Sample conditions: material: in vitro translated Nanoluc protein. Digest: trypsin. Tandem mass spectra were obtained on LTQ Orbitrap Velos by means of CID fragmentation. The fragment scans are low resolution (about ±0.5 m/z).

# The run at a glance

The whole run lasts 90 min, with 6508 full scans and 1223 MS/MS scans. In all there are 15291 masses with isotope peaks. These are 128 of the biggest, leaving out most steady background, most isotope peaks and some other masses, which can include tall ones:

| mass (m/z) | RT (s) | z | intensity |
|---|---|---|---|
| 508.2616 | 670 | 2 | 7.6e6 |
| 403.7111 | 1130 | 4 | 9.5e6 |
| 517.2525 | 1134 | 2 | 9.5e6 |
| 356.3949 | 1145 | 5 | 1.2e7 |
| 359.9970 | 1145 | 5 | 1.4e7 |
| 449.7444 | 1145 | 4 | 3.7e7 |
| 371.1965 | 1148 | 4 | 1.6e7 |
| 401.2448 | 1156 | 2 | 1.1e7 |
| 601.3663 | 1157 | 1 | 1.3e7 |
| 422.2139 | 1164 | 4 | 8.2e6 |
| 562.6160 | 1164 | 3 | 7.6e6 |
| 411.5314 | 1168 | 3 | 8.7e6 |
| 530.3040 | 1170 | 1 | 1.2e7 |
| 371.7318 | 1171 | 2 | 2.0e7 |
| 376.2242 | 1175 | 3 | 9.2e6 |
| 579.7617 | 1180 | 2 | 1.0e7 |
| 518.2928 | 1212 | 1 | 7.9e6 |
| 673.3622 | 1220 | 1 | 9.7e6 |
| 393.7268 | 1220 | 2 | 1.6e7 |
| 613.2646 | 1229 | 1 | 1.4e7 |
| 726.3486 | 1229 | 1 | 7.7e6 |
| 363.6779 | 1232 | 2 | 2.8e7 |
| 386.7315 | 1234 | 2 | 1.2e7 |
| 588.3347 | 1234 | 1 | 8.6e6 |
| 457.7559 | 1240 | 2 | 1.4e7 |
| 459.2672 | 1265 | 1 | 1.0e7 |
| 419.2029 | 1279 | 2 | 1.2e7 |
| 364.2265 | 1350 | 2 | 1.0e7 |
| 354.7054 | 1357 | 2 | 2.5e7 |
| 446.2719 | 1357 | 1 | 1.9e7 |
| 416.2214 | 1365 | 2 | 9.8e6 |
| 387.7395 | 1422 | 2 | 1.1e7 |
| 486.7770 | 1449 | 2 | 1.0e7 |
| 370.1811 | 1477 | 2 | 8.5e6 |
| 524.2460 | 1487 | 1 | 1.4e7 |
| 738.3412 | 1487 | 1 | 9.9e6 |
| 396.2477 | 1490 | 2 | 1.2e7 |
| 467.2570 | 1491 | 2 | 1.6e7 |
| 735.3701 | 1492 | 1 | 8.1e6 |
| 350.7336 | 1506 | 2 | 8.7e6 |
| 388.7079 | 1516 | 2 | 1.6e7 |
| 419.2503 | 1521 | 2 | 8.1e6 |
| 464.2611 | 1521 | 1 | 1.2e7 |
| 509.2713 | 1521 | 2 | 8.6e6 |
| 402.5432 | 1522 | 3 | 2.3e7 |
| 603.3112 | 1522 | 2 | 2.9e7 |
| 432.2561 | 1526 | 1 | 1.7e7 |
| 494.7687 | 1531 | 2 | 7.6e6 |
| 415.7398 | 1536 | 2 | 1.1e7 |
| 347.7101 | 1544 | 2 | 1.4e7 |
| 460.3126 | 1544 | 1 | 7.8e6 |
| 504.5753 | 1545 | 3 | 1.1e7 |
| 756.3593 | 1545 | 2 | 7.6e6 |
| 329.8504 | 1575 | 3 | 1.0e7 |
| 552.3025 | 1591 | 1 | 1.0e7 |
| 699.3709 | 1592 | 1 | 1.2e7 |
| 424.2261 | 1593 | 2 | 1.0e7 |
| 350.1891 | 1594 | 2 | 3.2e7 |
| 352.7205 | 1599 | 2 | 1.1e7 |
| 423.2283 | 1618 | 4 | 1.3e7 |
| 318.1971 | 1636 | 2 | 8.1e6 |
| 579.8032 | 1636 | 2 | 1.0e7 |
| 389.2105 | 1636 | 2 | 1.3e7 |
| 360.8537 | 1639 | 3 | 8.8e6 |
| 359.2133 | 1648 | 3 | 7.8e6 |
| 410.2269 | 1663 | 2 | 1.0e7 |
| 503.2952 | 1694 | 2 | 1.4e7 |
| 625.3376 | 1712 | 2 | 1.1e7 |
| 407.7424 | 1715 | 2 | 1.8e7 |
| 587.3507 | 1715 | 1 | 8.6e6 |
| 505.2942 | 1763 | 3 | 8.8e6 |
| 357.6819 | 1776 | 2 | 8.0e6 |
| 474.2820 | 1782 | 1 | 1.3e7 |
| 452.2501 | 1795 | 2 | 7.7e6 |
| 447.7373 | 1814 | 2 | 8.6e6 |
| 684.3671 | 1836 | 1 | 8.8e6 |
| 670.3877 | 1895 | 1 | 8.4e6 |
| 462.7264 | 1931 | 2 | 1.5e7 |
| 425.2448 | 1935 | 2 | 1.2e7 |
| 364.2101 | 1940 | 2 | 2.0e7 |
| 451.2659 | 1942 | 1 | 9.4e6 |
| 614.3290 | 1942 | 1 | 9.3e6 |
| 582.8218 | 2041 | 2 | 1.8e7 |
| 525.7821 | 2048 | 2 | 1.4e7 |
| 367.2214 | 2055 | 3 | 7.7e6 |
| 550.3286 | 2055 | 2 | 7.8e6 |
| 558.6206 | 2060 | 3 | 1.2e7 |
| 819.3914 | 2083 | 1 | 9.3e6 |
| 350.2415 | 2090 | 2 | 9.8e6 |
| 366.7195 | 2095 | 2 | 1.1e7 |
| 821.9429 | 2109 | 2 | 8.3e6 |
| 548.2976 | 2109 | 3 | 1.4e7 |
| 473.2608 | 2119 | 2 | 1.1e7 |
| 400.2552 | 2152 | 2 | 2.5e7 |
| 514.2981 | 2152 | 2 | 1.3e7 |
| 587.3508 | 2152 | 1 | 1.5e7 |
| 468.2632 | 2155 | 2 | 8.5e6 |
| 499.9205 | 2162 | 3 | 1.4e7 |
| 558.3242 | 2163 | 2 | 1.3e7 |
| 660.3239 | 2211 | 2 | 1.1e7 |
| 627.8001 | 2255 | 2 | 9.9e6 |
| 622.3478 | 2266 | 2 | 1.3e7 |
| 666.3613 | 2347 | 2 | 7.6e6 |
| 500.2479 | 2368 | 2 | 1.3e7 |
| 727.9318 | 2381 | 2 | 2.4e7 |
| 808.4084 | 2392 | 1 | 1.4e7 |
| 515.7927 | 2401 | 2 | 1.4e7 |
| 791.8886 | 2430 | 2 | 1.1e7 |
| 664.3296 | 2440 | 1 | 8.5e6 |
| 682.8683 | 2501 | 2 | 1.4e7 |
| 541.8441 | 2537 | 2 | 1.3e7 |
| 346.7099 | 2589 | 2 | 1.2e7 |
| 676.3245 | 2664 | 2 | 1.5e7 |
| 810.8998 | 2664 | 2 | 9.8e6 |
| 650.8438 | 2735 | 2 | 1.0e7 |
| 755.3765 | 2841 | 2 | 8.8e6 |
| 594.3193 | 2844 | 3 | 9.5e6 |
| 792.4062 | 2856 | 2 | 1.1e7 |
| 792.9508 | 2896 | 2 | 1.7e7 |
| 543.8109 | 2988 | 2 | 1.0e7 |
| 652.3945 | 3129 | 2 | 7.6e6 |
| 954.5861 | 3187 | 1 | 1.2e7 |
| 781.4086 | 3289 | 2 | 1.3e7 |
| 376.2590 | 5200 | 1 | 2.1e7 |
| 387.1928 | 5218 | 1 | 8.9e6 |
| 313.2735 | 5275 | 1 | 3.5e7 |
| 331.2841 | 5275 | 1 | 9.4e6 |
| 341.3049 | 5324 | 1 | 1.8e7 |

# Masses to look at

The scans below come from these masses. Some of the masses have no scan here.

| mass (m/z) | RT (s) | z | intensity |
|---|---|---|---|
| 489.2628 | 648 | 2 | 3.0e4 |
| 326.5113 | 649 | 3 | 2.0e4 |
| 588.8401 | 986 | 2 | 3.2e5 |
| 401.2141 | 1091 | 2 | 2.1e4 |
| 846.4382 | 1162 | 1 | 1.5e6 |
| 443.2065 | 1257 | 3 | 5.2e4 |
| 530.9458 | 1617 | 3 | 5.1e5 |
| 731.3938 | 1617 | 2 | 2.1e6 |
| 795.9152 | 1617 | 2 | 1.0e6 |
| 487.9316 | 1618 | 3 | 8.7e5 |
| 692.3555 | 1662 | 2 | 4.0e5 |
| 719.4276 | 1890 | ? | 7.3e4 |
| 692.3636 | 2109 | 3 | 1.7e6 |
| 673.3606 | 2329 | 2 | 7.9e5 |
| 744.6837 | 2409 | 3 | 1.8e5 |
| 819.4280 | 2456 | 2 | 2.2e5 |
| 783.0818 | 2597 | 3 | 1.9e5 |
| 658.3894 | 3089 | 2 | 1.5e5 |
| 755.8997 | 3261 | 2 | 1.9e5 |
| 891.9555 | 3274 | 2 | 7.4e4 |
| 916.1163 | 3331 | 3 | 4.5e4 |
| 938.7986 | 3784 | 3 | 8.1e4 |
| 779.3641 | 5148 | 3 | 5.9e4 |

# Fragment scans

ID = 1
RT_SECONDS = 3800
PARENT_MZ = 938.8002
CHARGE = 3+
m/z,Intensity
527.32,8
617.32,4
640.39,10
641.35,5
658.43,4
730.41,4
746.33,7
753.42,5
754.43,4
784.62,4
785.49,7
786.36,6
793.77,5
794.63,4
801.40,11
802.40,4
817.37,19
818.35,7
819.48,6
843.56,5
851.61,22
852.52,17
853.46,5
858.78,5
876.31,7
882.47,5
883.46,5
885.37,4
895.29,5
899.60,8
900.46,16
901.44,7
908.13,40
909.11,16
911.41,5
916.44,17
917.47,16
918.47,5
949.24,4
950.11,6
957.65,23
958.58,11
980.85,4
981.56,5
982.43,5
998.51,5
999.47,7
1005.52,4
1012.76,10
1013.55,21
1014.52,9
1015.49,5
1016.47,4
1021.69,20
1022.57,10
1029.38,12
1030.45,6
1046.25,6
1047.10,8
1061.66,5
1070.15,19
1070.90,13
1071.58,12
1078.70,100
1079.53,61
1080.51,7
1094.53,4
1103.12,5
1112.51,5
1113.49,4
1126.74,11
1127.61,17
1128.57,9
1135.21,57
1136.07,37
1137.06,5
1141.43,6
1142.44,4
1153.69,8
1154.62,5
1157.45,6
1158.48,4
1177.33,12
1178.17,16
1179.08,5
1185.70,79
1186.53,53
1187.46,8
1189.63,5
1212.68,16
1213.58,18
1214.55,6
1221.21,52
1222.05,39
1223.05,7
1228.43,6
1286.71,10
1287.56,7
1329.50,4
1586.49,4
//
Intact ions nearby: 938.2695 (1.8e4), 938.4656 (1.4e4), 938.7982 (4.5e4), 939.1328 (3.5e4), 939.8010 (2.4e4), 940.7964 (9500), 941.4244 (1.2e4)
Top hit: LGAMATINQVIDQETAQLVAEEM(ox)GHK as its M+1 isotope (confidence 90%)
Fragment ions:
617.32  y5
746.33  y6
817.37  y7
916.44  y8
1029.38  y9
1157.45  y10
851.61  y15 2+
908.13  y16 2+
957.65  y17 2+
1021.69  y18 2+
1078.70  y19 2+
1135.21  y20 2+
1185.70  y21 2+
1221.21  y22 2+
1286.71  y23 2+
658.43  b7
900.46  b9
999.47  b10
1112.51  b11
527.32  b6-H2O
640.39  b7-H2O
882.47  b9-H2O
883.46  b9-NH3
981.56  b10-H2O
641.35  b7-H2O isotope
818.35  y7 isotope
901.44  b9 isotope
1030.45  y9 isotope
1113.49  b11 isotope
1158.48  y10 isotope

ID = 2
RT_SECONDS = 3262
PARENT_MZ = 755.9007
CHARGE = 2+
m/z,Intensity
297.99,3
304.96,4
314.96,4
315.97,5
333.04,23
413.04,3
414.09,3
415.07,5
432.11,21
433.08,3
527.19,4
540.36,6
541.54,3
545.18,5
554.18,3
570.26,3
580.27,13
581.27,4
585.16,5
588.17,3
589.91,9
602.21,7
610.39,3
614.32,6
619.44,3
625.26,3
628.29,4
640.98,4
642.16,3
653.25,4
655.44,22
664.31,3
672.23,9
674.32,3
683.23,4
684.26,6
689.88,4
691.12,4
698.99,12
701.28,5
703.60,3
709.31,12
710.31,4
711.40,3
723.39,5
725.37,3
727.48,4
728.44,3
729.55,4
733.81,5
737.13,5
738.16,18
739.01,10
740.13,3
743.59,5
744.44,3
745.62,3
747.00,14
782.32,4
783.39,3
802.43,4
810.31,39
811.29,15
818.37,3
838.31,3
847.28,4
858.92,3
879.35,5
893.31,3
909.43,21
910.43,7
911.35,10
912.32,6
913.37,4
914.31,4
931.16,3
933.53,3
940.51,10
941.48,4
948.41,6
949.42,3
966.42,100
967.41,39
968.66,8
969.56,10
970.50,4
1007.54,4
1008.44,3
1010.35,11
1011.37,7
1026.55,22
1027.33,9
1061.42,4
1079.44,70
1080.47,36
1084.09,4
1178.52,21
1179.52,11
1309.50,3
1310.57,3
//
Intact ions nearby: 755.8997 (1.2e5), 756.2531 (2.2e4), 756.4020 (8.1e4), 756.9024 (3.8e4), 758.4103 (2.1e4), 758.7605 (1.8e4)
Top hit: NSMVIGVTEGFTKK (confidence 99%)
Fragment ions:
580.27  y5
709.31  y6
810.31  y7
909.43  y8
966.42  y9
1079.44  y10
1178.52  y11
589.91  y11 2+
655.44  y12 2+
698.99  y13 2+
333.04  b3
432.11  b4
545.18  b5
602.21  b6
701.28  b7
802.43  b8
948.41  y9-H2O
314.96  b3-H2O
315.97  b3-NH3
414.09  b4-H2O
415.07  b4-NH3
527.19  b5-H2O
585.16  b6-NH3
684.26  b7-NH3
914.31  b9-NH3
304.96  a3
747.00  parent-H2O 2+
433.08  b4 isotope
581.27  y5 isotope
710.31  y6 isotope
811.29  y7 isotope
910.43  y8 isotope
967.41  y9 isotope
1080.47  y10 isotope
1179.52  y11 isotope

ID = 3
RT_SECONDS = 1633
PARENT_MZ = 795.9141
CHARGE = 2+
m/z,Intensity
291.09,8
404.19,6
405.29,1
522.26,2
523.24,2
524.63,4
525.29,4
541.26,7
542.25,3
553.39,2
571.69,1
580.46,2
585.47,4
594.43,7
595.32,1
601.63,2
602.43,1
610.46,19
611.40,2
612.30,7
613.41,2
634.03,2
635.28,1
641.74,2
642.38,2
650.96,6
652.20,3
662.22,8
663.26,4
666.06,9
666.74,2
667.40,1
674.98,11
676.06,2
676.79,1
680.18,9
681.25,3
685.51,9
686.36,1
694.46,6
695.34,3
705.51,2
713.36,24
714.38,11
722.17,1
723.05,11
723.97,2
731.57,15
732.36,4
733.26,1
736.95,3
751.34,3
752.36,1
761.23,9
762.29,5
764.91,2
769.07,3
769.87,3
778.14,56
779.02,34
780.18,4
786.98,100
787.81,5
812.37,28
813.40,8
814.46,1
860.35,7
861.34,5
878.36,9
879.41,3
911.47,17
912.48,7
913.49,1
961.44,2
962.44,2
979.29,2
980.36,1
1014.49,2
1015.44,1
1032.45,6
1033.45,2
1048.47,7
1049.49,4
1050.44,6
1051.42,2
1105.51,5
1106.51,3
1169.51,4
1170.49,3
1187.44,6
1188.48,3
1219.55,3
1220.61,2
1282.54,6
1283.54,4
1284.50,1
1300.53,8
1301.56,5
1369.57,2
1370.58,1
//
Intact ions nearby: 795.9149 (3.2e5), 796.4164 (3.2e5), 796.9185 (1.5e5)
Top hit: ELENGHVVTAHISGK (confidence 99%)
Fragment ions:
291.09  y3
404.19  y4
541.26  y5
612.30  y6
713.36  y7
812.37  y8
911.47  y9
1048.47  y10
1105.51  y11
1219.55  y12
610.46  y12 2+
674.98  y13 2+
731.57  y14 2+
680.18  b6
878.36  b8
1050.44  b10
1187.44  b11
1300.53  b12
523.24  y5-H2O
666.06  y13-H2O 2+
662.22  b6-H2O
761.23  b7-H2O
860.35  b8-H2O
961.44  b9-H2O
1032.45  b10-H2O
1169.51  b11-H2O
1282.54  b12-H2O
751.34  a7
723.05  b14 2+ or y14-NH3 2+
786.98  parent-H2O 2+
405.29  y4 isotope
542.25  y5 isotope
613.41  y6 isotope
681.25  b6 isotope
714.38  y7 isotope
813.40  y8 isotope
879.41  b8 isotope
912.48  y9 isotope
1049.49  y10 isotope
1051.42  b10 isotope
1106.51  y11 isotope
1188.48  b11 isotope
1220.61  y12 isotope
1301.56  b12 isotope

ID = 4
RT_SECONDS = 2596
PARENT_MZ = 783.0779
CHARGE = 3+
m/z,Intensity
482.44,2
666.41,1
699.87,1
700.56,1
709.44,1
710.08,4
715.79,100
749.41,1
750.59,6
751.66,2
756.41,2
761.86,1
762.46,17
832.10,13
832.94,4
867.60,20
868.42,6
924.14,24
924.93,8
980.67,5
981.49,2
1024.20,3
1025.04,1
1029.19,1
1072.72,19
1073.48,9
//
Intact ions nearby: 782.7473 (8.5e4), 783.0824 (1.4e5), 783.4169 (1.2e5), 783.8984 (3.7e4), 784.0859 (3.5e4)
Top hit: TTPSIIAYTQDGETLVGQPAKR as its M+1 isotope (confidence 90%)
Fragment ions:
750.59  y14 2+
832.10  y15 2+
867.60  y16 2+
924.14  y17 2+
980.67  y18 2+
1024.20  y19 2+
1072.72  y20 2+
715.79  y20 3+

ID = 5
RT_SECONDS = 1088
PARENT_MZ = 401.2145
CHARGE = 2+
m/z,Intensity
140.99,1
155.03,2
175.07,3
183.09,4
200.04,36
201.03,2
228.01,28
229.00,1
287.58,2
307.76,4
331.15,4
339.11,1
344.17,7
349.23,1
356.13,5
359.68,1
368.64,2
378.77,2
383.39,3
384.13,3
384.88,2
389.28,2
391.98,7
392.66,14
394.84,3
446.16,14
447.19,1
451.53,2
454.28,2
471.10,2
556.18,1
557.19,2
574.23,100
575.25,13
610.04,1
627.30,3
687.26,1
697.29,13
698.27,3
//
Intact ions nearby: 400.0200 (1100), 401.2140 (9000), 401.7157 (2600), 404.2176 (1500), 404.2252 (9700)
Top hit: NIQDGVR (confidence 95%)
Fragment ions:
175.07  y1
331.15  y3
446.16  y4
574.23  y5
344.17  y6 2+
228.01  b2
356.13  b3
471.10  b4
627.30  b6
454.28  b4-NH3
200.04  a2
447.19  y4 isotope
575.25  y5 isotope

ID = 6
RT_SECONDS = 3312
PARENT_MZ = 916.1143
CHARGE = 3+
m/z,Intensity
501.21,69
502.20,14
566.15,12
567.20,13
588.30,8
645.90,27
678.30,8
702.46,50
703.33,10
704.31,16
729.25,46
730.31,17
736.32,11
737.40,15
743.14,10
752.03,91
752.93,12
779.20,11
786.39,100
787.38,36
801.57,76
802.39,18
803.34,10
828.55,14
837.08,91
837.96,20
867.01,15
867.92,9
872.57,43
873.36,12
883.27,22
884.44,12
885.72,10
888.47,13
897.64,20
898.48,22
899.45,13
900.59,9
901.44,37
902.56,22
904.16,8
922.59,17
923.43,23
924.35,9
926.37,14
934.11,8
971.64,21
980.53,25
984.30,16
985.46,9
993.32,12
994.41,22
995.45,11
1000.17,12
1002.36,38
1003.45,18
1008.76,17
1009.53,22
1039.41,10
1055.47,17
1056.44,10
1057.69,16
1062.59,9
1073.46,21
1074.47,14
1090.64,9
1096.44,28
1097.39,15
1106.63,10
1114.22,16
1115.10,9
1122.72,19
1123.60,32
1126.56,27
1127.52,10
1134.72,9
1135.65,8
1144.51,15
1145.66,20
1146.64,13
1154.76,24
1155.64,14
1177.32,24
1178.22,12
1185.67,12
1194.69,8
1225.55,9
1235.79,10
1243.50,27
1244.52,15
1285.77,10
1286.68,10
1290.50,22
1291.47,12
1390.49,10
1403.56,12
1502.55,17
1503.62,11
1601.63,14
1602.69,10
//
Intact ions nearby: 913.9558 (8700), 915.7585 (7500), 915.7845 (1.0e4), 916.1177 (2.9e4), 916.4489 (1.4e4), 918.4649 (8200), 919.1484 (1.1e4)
Top hit: NM(ox)ITGAAQMDGAILVVAATDGPMPQTR as its M+1 isotope (confidence 90%)
Fragment ions:
501.21  y4
729.25  y6
786.39  y7
901.44  y8
1002.36  y9
1073.46  y10
1144.51  y11
1243.50  y12
1290.50  b13
645.90  b13 2+
1403.56  b14
702.46  b14 2+
752.03  b15 2+
1601.63  b16
801.57  b16 2+
837.08  b17 2+
872.57  b18 2+
980.53  b20 2+
1057.69  b22 2+
1235.79  b25 2+
1225.55  y12-H2O
502.20  y4 isotope
730.31  y6 isotope
787.38  y7 isotope
902.56  y8 isotope
1003.45  y9 isotope
1074.47  y10 isotope
1244.52  y12 isotope
1291.47  b13 isotope
1602.69  b16 isotope

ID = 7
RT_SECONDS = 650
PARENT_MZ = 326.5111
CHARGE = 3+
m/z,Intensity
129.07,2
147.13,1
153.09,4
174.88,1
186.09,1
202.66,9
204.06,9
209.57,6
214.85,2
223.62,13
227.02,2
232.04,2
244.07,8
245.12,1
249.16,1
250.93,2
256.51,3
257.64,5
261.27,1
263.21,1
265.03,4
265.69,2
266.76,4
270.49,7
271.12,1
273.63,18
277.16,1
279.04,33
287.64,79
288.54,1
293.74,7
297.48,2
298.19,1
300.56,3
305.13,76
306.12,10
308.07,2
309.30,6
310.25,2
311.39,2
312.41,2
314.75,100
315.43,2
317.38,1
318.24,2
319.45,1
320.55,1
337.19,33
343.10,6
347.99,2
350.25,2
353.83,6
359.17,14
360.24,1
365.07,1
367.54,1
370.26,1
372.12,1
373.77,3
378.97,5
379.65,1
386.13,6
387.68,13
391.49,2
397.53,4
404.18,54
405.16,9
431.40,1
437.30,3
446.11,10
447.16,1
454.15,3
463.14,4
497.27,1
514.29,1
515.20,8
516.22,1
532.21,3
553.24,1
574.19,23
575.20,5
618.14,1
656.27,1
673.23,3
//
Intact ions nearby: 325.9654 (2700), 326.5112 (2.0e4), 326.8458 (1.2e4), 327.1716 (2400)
Top hit: SRVCQVTGK (confidence 99%)
Fragment ions:
204.06  y2
305.13  y3
404.18  y4
202.66  y4 2+
532.21  y5
266.76  y5 2+
244.07  b2
343.10  b3
446.11  b4
223.62  b4 2+
574.19  b5
287.64  b5 2+
673.23  b6
337.19  b6 2+
387.68  b7 2+
386.13  y4-H2O
515.20  y5-NH3
227.02  b2-NH3
279.04  b5-H2O 2+ or b5-NH3 2+
359.17  y7-NH3 2+ or y7-H2O 2+
405.16  y4 isotope
447.16  b4 isotope
516.22  y5-NH3 isotope
575.20  b5 isotope

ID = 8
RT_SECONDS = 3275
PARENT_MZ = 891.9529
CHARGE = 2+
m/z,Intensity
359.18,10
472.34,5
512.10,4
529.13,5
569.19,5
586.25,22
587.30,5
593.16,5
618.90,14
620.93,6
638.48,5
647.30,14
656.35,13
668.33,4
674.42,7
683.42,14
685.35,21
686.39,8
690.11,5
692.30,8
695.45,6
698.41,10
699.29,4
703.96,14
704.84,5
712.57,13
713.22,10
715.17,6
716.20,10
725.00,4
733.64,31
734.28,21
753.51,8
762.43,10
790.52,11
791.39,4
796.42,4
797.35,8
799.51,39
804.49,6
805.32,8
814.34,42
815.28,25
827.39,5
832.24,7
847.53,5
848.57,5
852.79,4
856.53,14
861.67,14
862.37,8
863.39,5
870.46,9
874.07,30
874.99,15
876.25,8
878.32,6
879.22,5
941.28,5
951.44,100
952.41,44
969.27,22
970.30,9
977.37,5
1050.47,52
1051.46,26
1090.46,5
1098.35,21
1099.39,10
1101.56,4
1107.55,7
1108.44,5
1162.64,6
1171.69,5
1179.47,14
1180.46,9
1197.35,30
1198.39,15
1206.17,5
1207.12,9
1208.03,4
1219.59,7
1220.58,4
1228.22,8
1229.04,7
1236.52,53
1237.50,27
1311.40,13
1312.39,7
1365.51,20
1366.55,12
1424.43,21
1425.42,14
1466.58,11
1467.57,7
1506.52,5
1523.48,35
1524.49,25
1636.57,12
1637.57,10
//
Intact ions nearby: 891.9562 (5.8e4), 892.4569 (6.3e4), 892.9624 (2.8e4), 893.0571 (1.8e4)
Top hit: ANMTEGEVHEVNIVLK (confidence 99%)
Fragment ions:
359.18  y3
472.34  y4
586.25  y5
685.35  y6
814.34  y7
951.44  y8
1050.47  y9
1179.47  y10
1236.52  y11
618.90  y11 2+
1365.51  y12
683.42  y12 2+
1466.58  y13
733.64  y13 2+
799.51  y14 2+
856.53  y15 2+
832.24  b8
969.27  b9
1098.35  b10
1197.35  b11
1311.40  b12
656.35  b12 2+
1424.43  b13
1523.48  b14
762.43  b14 2+
1636.57  b15
569.19  y5-NH3
668.33  y6-NH3
796.42  y7-H2O
797.35  y7-NH3
1219.59  y11-NH3
529.13  b5-H2O
715.17  b7-H2O
716.20  b7-NH3
1506.52  b14-NH3
941.28  a9
587.30  y5 isotope
686.39  y6 isotope
815.28  y7 isotope
952.41  y8 isotope
970.30  b9 isotope
1051.46  y9 isotope
1099.39  b10 isotope
1180.46  y10 isotope
1198.39  b11 isotope
1220.58  y11-NH3 isotope
1237.50  y11 isotope
1312.39  b12 isotope
1366.55  y12 isotope
1425.42  b13 isotope
1467.57  y13 isotope
1524.49  b14 isotope
1637.57  b15 isotope

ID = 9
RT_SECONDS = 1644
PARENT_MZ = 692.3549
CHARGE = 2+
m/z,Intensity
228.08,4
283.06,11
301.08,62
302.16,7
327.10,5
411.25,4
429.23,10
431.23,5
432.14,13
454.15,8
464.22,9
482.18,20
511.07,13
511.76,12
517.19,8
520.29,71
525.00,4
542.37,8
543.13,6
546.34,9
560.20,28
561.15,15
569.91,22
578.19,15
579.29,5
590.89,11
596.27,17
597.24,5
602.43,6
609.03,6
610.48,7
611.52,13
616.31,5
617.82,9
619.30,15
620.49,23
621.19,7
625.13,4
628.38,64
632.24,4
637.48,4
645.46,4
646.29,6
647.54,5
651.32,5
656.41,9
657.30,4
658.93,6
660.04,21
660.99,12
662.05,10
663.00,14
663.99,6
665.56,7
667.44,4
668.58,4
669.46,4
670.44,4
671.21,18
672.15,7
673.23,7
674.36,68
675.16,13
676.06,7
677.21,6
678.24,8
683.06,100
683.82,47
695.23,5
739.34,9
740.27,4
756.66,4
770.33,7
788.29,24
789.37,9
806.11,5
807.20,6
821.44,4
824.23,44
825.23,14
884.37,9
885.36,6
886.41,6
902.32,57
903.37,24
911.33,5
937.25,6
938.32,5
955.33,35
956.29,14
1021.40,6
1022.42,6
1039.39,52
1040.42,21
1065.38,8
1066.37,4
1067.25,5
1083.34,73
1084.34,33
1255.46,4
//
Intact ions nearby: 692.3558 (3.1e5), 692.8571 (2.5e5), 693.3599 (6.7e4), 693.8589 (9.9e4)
Top hit: GSTVHNVEMKPGK (confidence 99%)
Fragment ions:
301.08  y3
429.23  y4
560.20  y5
788.29  y7
902.32  y8
1039.39  y9
520.29  y9 2+
569.91  y10 2+
620.49  y11 2+
482.18  b5
596.27  b6
695.23  b7
824.23  b8
955.33  b9
1083.34  b10
590.89  b11 2+
619.30  b12 2+
283.06  y3-H2O
411.25  y4-H2O
671.21  y6-H2O
770.33  y7-H2O
884.37  y8-H2O
1021.40  y9-H2O
228.08  b3-H2O
327.10  b4-H2O
464.22  b5-H2O
578.19  b6-H2O
678.24  b7-NH3
807.20  b8-NH3
937.25  b9-H2O
1065.38  b10-H2O
454.15  a5
683.06  parent-H2O 2+
579.29  b6-H2O isotope
597.24  b6 isotope
789.37  y7 isotope
825.23  b8 isotope
903.37  y8 isotope
956.29  b9 isotope
1040.42  y9 isotope
1084.34  b10 isotope

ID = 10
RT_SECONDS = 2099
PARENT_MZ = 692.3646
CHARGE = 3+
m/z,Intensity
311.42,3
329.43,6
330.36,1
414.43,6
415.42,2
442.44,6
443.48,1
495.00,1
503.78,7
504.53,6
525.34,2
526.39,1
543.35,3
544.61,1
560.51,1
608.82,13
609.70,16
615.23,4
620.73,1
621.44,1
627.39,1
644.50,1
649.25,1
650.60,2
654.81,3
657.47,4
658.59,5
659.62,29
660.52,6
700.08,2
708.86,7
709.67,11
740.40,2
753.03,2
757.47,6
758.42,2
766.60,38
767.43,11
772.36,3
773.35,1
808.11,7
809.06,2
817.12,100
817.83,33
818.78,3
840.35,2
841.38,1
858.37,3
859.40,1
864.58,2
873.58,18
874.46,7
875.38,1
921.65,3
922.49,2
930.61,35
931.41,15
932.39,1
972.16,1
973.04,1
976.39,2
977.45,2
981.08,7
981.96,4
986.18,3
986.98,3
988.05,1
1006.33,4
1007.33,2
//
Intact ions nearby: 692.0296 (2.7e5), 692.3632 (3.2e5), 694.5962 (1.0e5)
Top hit: ITNITDVTPIPHN(deam)GCRPPK as its M+1 isotope (confidence 35%)
Fragment ions:
657.47  y6
772.36  y7
608.82  y11 2+
659.62  y12 2+
766.60  y14 2+
817.12  y15 2+
873.58  y16 2+
930.61  y17 2+
981.08  y18 2+
442.44  b4
543.35  b5
658.59  b6
709.67  b13 2+
443.48  b4 isotope
773.35  y7 isotope

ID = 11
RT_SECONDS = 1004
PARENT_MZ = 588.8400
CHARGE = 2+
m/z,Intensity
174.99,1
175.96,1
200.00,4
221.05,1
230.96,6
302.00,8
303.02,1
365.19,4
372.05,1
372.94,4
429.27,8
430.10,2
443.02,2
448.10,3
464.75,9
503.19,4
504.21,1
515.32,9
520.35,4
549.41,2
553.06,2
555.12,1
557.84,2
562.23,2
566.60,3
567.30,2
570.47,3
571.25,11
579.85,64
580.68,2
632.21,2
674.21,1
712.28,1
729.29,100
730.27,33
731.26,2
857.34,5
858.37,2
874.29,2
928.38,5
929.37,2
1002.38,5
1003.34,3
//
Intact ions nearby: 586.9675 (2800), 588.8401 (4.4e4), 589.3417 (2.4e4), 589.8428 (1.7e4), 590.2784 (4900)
Top hit: FTAKPETVKR (confidence 99%)
Fragment ions:
174.99  y1
503.19  y4
632.21  y5
729.29  y6
365.19  y6 2+
429.27  y7 2+
928.38  y8
464.75  y8 2+
515.32  y9 2+
448.10  b4
674.21  b6
874.29  b8
1002.38  b9
230.96  b2-H2O
302.00  b3-H2O
579.85  parent-H2O 2+
504.21  y4 isotope
730.27  y6 isotope
929.37  y8 isotope
1003.34  b9 isotope

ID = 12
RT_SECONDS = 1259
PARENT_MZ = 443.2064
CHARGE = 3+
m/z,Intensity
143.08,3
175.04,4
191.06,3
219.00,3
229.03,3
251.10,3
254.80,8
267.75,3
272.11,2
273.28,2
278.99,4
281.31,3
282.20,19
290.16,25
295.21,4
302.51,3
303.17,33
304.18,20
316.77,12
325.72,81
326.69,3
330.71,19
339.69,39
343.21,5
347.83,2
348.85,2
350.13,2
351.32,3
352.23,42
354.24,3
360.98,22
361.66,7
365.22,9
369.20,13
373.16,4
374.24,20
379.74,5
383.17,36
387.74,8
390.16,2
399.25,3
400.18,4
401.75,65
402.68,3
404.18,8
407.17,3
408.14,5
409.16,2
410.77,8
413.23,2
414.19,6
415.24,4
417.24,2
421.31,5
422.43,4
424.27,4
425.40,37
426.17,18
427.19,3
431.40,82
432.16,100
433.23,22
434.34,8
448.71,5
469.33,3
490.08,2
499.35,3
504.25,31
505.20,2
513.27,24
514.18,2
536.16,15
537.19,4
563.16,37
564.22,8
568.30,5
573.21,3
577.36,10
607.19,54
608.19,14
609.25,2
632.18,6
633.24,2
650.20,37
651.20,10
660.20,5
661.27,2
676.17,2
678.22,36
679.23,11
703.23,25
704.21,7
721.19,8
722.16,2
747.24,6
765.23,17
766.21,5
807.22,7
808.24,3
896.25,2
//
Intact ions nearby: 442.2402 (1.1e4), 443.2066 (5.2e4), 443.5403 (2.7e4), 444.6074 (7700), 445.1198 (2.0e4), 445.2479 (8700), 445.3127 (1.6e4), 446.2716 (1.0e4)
Top hit: TRDYAASMEQR (confidence 99%)
Fragment ions:
175.04  y1
303.17  y2
432.16  y3
563.16  y4
282.20  y4 2+
650.20  y5
325.72  y5 2+
721.19  y6
360.98  y6 2+
373.16  b3
536.16  b4
607.19  b5
678.22  b6
339.69  b6 2+
765.23  b7
383.17  b7 2+
896.25  b8
448.71  b8 2+
513.27  b9 2+
577.36  b10 2+
316.77  y5-H2O 2+
703.23  y6-H2O
387.74  y7-H2O 2+
330.71  b6-H2O 2+
374.24  b7-H2O 2+
504.25  b9-H2O 2+
433.23  y3 isotope
537.19  b4 isotope
564.22  y4 isotope
608.19  b5 isotope
651.20  y5 isotope
679.23  b6 isotope
722.16  y6 isotope
766.21  b7 isotope

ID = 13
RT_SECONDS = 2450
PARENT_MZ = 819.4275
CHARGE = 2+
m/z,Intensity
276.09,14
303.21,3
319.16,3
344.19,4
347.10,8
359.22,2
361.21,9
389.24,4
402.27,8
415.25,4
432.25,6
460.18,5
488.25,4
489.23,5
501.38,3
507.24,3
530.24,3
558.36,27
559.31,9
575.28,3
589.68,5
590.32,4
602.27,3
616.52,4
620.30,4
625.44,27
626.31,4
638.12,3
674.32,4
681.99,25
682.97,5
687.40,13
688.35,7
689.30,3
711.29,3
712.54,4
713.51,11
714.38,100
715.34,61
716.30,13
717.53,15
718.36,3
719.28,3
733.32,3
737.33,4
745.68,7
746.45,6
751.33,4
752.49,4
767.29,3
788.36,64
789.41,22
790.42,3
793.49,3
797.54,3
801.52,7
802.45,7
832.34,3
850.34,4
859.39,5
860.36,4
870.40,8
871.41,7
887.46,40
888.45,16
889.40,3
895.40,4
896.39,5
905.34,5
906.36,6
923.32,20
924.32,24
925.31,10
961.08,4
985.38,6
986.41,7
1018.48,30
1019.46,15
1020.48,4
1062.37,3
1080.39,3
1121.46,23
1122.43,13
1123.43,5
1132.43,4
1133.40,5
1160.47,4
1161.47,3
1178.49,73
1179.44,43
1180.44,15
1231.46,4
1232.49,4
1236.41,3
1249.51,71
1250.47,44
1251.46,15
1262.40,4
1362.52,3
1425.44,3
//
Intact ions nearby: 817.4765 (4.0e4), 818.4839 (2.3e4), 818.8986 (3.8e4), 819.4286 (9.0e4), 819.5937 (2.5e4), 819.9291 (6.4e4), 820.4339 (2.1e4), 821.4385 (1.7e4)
Top hit: FGAIAGCMVTEGVVKR (confidence 99%)
Fragment ions:
303.21  y2
402.27  y3
558.36  y5
687.40  y6
788.36  y7
887.46  y8
1018.48  y9
1121.46  y10
1178.49  y11
589.68  y11 2+
1249.51  y12
625.44  y12 2+
681.99  y13 2+
717.53  y14 2+
276.09  b3
389.24  b4
460.18  b5
620.30  b7
751.33  b8
850.34  b9
1080.39  b11
1236.41  b13
870.40  y8-NH3
1160.47  y11-H2O
1231.46  y12-H2O
602.27  b7-H2O
733.32  b8-H2O
832.34  b9-H2O
1062.37  b11-H2O
361.21  a4
432.25  a5
489.23  a6
923.32  a10
559.31  y5 isotope
688.35  y6 isotope
789.41  y7 isotope
888.45  y8 isotope
1019.46  y9 isotope
1122.43  y10 isotope
1179.44  y11 isotope
1250.47  y12 isotope

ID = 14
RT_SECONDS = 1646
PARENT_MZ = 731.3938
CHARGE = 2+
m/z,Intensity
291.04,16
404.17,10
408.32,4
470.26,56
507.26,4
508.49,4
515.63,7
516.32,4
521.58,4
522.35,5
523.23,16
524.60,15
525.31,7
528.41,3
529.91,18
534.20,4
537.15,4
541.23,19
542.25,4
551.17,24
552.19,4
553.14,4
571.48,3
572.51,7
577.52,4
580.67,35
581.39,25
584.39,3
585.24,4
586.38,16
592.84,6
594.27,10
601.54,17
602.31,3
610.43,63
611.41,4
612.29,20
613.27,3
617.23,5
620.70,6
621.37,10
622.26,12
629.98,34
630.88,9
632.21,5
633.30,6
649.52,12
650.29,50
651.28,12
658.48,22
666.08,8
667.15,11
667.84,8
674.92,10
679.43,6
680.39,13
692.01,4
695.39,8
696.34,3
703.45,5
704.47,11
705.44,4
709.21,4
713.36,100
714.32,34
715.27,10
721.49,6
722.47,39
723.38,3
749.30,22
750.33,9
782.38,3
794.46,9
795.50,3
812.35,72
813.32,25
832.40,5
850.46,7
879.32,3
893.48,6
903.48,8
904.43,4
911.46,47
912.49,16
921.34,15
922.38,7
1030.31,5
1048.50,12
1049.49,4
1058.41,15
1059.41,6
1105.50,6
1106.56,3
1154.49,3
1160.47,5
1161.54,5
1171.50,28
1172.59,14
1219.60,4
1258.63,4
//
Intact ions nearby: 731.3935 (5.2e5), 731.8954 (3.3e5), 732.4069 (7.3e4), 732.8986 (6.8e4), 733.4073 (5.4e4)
Relative to scan 3, the neutral mass is about 129.04 Da lighter. The two peak together, so the shorter may have broken off the longer in the ion source. Recurring here: that scan's y7, y8, y9, y10, y11, y12, y12 2+ and y13 2+. Shifted by that mass: scan 3's b6 to 551.17 (b5 here), b8 to 749.30 (b7 here), b10 to 921.34 (b9 here), b11 to 1058.41 (b10 here), b12 to 1171.50 (b11 here).
Top hit: LENGHVVTAHISGK (confidence 99%)
Fragment ions:
291.04  y3
404.17  y4
541.23  y5
612.29  y6
713.36  y7
812.35  y8
911.46  y9
1048.50  y10
1105.50  y11
1219.60  y12
610.43  y12 2+
674.92  y13 2+
551.17  b5
650.29  b6
749.30  b7
850.46  b8
921.34  b9
1058.41  b10
529.91  b10 2+
1171.50  b11
586.38  b11 2+
1258.63  b12
629.98  b12 2+
658.48  b13 2+
594.27  y6-H2O
695.39  y7-H2O
534.20  b5-NH3
632.21  b6-H2O
633.30  b6-NH3
832.40  b8-H2O
903.48  b9-H2O
1154.49  b11-NH3
622.26  a6
523.23  a5 or y5-H2O
722.47  parent-H2O 2+
542.25  y5 isotope
552.19  b5 isotope
613.27  y6 isotope
651.28  b6 isotope
714.32  y7 isotope
750.33  b7 isotope
813.32  y8 isotope
912.49  y9 isotope
922.38  b9 isotope
1049.49  y10 isotope
1059.41  b10 isotope
1106.56  y11 isotope
1172.59  b11 isotope

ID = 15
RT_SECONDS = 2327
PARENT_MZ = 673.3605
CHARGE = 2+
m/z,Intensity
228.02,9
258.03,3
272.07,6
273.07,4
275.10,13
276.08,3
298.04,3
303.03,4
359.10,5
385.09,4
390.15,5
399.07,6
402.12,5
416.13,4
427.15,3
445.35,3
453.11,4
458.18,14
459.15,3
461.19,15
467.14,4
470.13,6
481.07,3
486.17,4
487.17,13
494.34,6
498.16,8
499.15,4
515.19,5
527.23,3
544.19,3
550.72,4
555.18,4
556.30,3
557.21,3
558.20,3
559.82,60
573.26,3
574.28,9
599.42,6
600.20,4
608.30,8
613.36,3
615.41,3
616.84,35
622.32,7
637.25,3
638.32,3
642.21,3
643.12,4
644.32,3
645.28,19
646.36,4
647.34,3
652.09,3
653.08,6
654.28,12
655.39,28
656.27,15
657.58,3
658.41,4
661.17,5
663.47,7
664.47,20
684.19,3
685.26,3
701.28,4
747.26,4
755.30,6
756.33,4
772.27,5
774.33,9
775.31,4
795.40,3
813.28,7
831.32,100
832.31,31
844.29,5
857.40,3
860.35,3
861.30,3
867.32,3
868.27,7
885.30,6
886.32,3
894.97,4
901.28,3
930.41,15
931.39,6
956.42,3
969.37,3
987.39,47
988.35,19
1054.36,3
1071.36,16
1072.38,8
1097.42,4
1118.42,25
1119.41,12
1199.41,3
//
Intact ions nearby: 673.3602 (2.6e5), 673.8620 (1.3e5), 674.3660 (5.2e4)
Top hit: LNMGVGEAIADKK (confidence 99%)
Fragment ions:
275.10  y2
390.15  y3
461.19  y4
574.28  y5
645.28  y6
774.33  y7
831.32  y8
930.41  y9
987.39  y10
1118.42  y11
559.82  y11 2+
616.84  y12 2+
228.02  b2
359.10  b3
416.13  b4
515.19  b5
701.28  b7
772.27  b8
885.30  b9
956.42  b10
1071.36  b11
1199.41  b12
258.03  y2-NH3
557.21  y5-NH3
399.07  b4-NH3
498.16  b5-NH3
555.18  b6-NH3
684.19  b7-NH3
755.30  b8-NH3
867.32  b9-H2O
1054.36  b11-NH3
487.17  a5
544.19  a6
664.47  parent-H2O 2+
646.36  y6 isotope
775.31  y7 isotope
832.31  y8 isotope
886.32  b9 isotope
931.39  y9 isotope
988.35  y10 isotope
1072.38  b11 isotope
1119.41  y11 isotope

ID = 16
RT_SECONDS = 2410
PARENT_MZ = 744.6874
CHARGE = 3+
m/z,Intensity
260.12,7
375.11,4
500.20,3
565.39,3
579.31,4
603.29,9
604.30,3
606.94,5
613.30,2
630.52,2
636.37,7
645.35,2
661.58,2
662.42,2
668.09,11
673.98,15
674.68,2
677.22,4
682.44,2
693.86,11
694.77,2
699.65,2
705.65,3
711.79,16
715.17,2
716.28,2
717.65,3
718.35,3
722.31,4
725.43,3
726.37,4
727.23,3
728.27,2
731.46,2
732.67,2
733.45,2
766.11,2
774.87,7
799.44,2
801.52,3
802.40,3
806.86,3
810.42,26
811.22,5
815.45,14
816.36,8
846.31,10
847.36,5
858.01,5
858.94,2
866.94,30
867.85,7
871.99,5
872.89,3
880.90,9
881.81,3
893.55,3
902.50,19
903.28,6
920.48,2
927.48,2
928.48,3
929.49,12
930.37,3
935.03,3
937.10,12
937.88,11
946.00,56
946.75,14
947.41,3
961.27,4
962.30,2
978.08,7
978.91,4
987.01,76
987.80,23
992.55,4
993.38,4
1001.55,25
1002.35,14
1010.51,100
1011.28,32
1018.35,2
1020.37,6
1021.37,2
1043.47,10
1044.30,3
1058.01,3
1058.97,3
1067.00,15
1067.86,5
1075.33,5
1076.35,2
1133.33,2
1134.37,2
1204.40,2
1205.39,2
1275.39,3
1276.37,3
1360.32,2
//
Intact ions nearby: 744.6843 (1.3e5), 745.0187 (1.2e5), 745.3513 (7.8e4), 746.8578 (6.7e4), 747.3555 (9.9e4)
Top hit: VLESAIANAEHNDGADIDDLK plus a sodium ion in place of a proton (+21.982 Da), site not determined (confidence 90%)
Fragment ions:
260.12  y2
375.11  y3
603.29  y5
718.35  y6
846.31  y8
606.94  y11 2+
774.87  y14 2+
810.42  y15 2+
866.94  y16 2+
902.50  y17 2+
946.00  y18 2+
1010.51  y19 2+
1067.00  y20 2+
711.79  y20 3+
500.20  b5
613.30  b6
1020.37  b10
579.31  b11 2+
636.37  b12 2+
693.86  b13 2+
722.31  b14 2+
815.45  b16 2+
871.99  b17 2+
929.49  b18 2+
987.01  b19 2+
1043.47  b20 2+
937.10  y18-H2O 2+
1001.55  y19-H2O 2+
668.09  y19-H2O 3+
604.30  y5 isotope
847.36  y8 isotope
1021.37  b10 isotope

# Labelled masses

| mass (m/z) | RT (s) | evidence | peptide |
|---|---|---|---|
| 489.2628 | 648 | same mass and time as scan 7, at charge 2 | SRVCQVTGK |
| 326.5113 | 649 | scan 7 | SRVCQVTGK |
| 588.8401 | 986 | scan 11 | FTAKPETVKR |
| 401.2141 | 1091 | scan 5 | NIQDGVR |
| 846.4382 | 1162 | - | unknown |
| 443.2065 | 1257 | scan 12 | TRDYAASMEQR |
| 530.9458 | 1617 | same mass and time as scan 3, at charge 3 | ELENGHVVTAHISGK |
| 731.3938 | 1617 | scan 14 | LENGHVVTAHISGK |
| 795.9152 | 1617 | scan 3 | ELENGHVVTAHISGK |
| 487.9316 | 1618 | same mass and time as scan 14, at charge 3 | LENGHVVTAHISGK |
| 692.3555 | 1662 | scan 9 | GSTVHNVEMKPGK |
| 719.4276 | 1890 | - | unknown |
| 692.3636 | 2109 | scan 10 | ITNITDVTPIPHN(deam)GCRPPK as its M+1 isotope (only a guess) |
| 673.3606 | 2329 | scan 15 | LNMGVGEAIADKK |
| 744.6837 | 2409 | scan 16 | VLESAIANAEHNDGADIDDLK with a sodium ion in place of a proton (+21.982 Da); the site is not settled |
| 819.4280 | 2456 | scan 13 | FGAIAGCMVTEGVVKR |
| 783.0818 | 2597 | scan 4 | TTPSIIAYTQDGETLVGQPAKR as its M+1 isotope |
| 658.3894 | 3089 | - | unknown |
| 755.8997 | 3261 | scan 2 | NSMVIGVTEGFTKK |
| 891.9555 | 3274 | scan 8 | ANMTEGEVHEVNIVLK |
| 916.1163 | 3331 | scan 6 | NM(ox)ITGAAQMDGAILVVAATDGPMPQTR as its M+1 isotope |
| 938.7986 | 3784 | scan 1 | LGAMATINQVIDQETAQLVAEEM(ox)GHK as its M+1 isotope |
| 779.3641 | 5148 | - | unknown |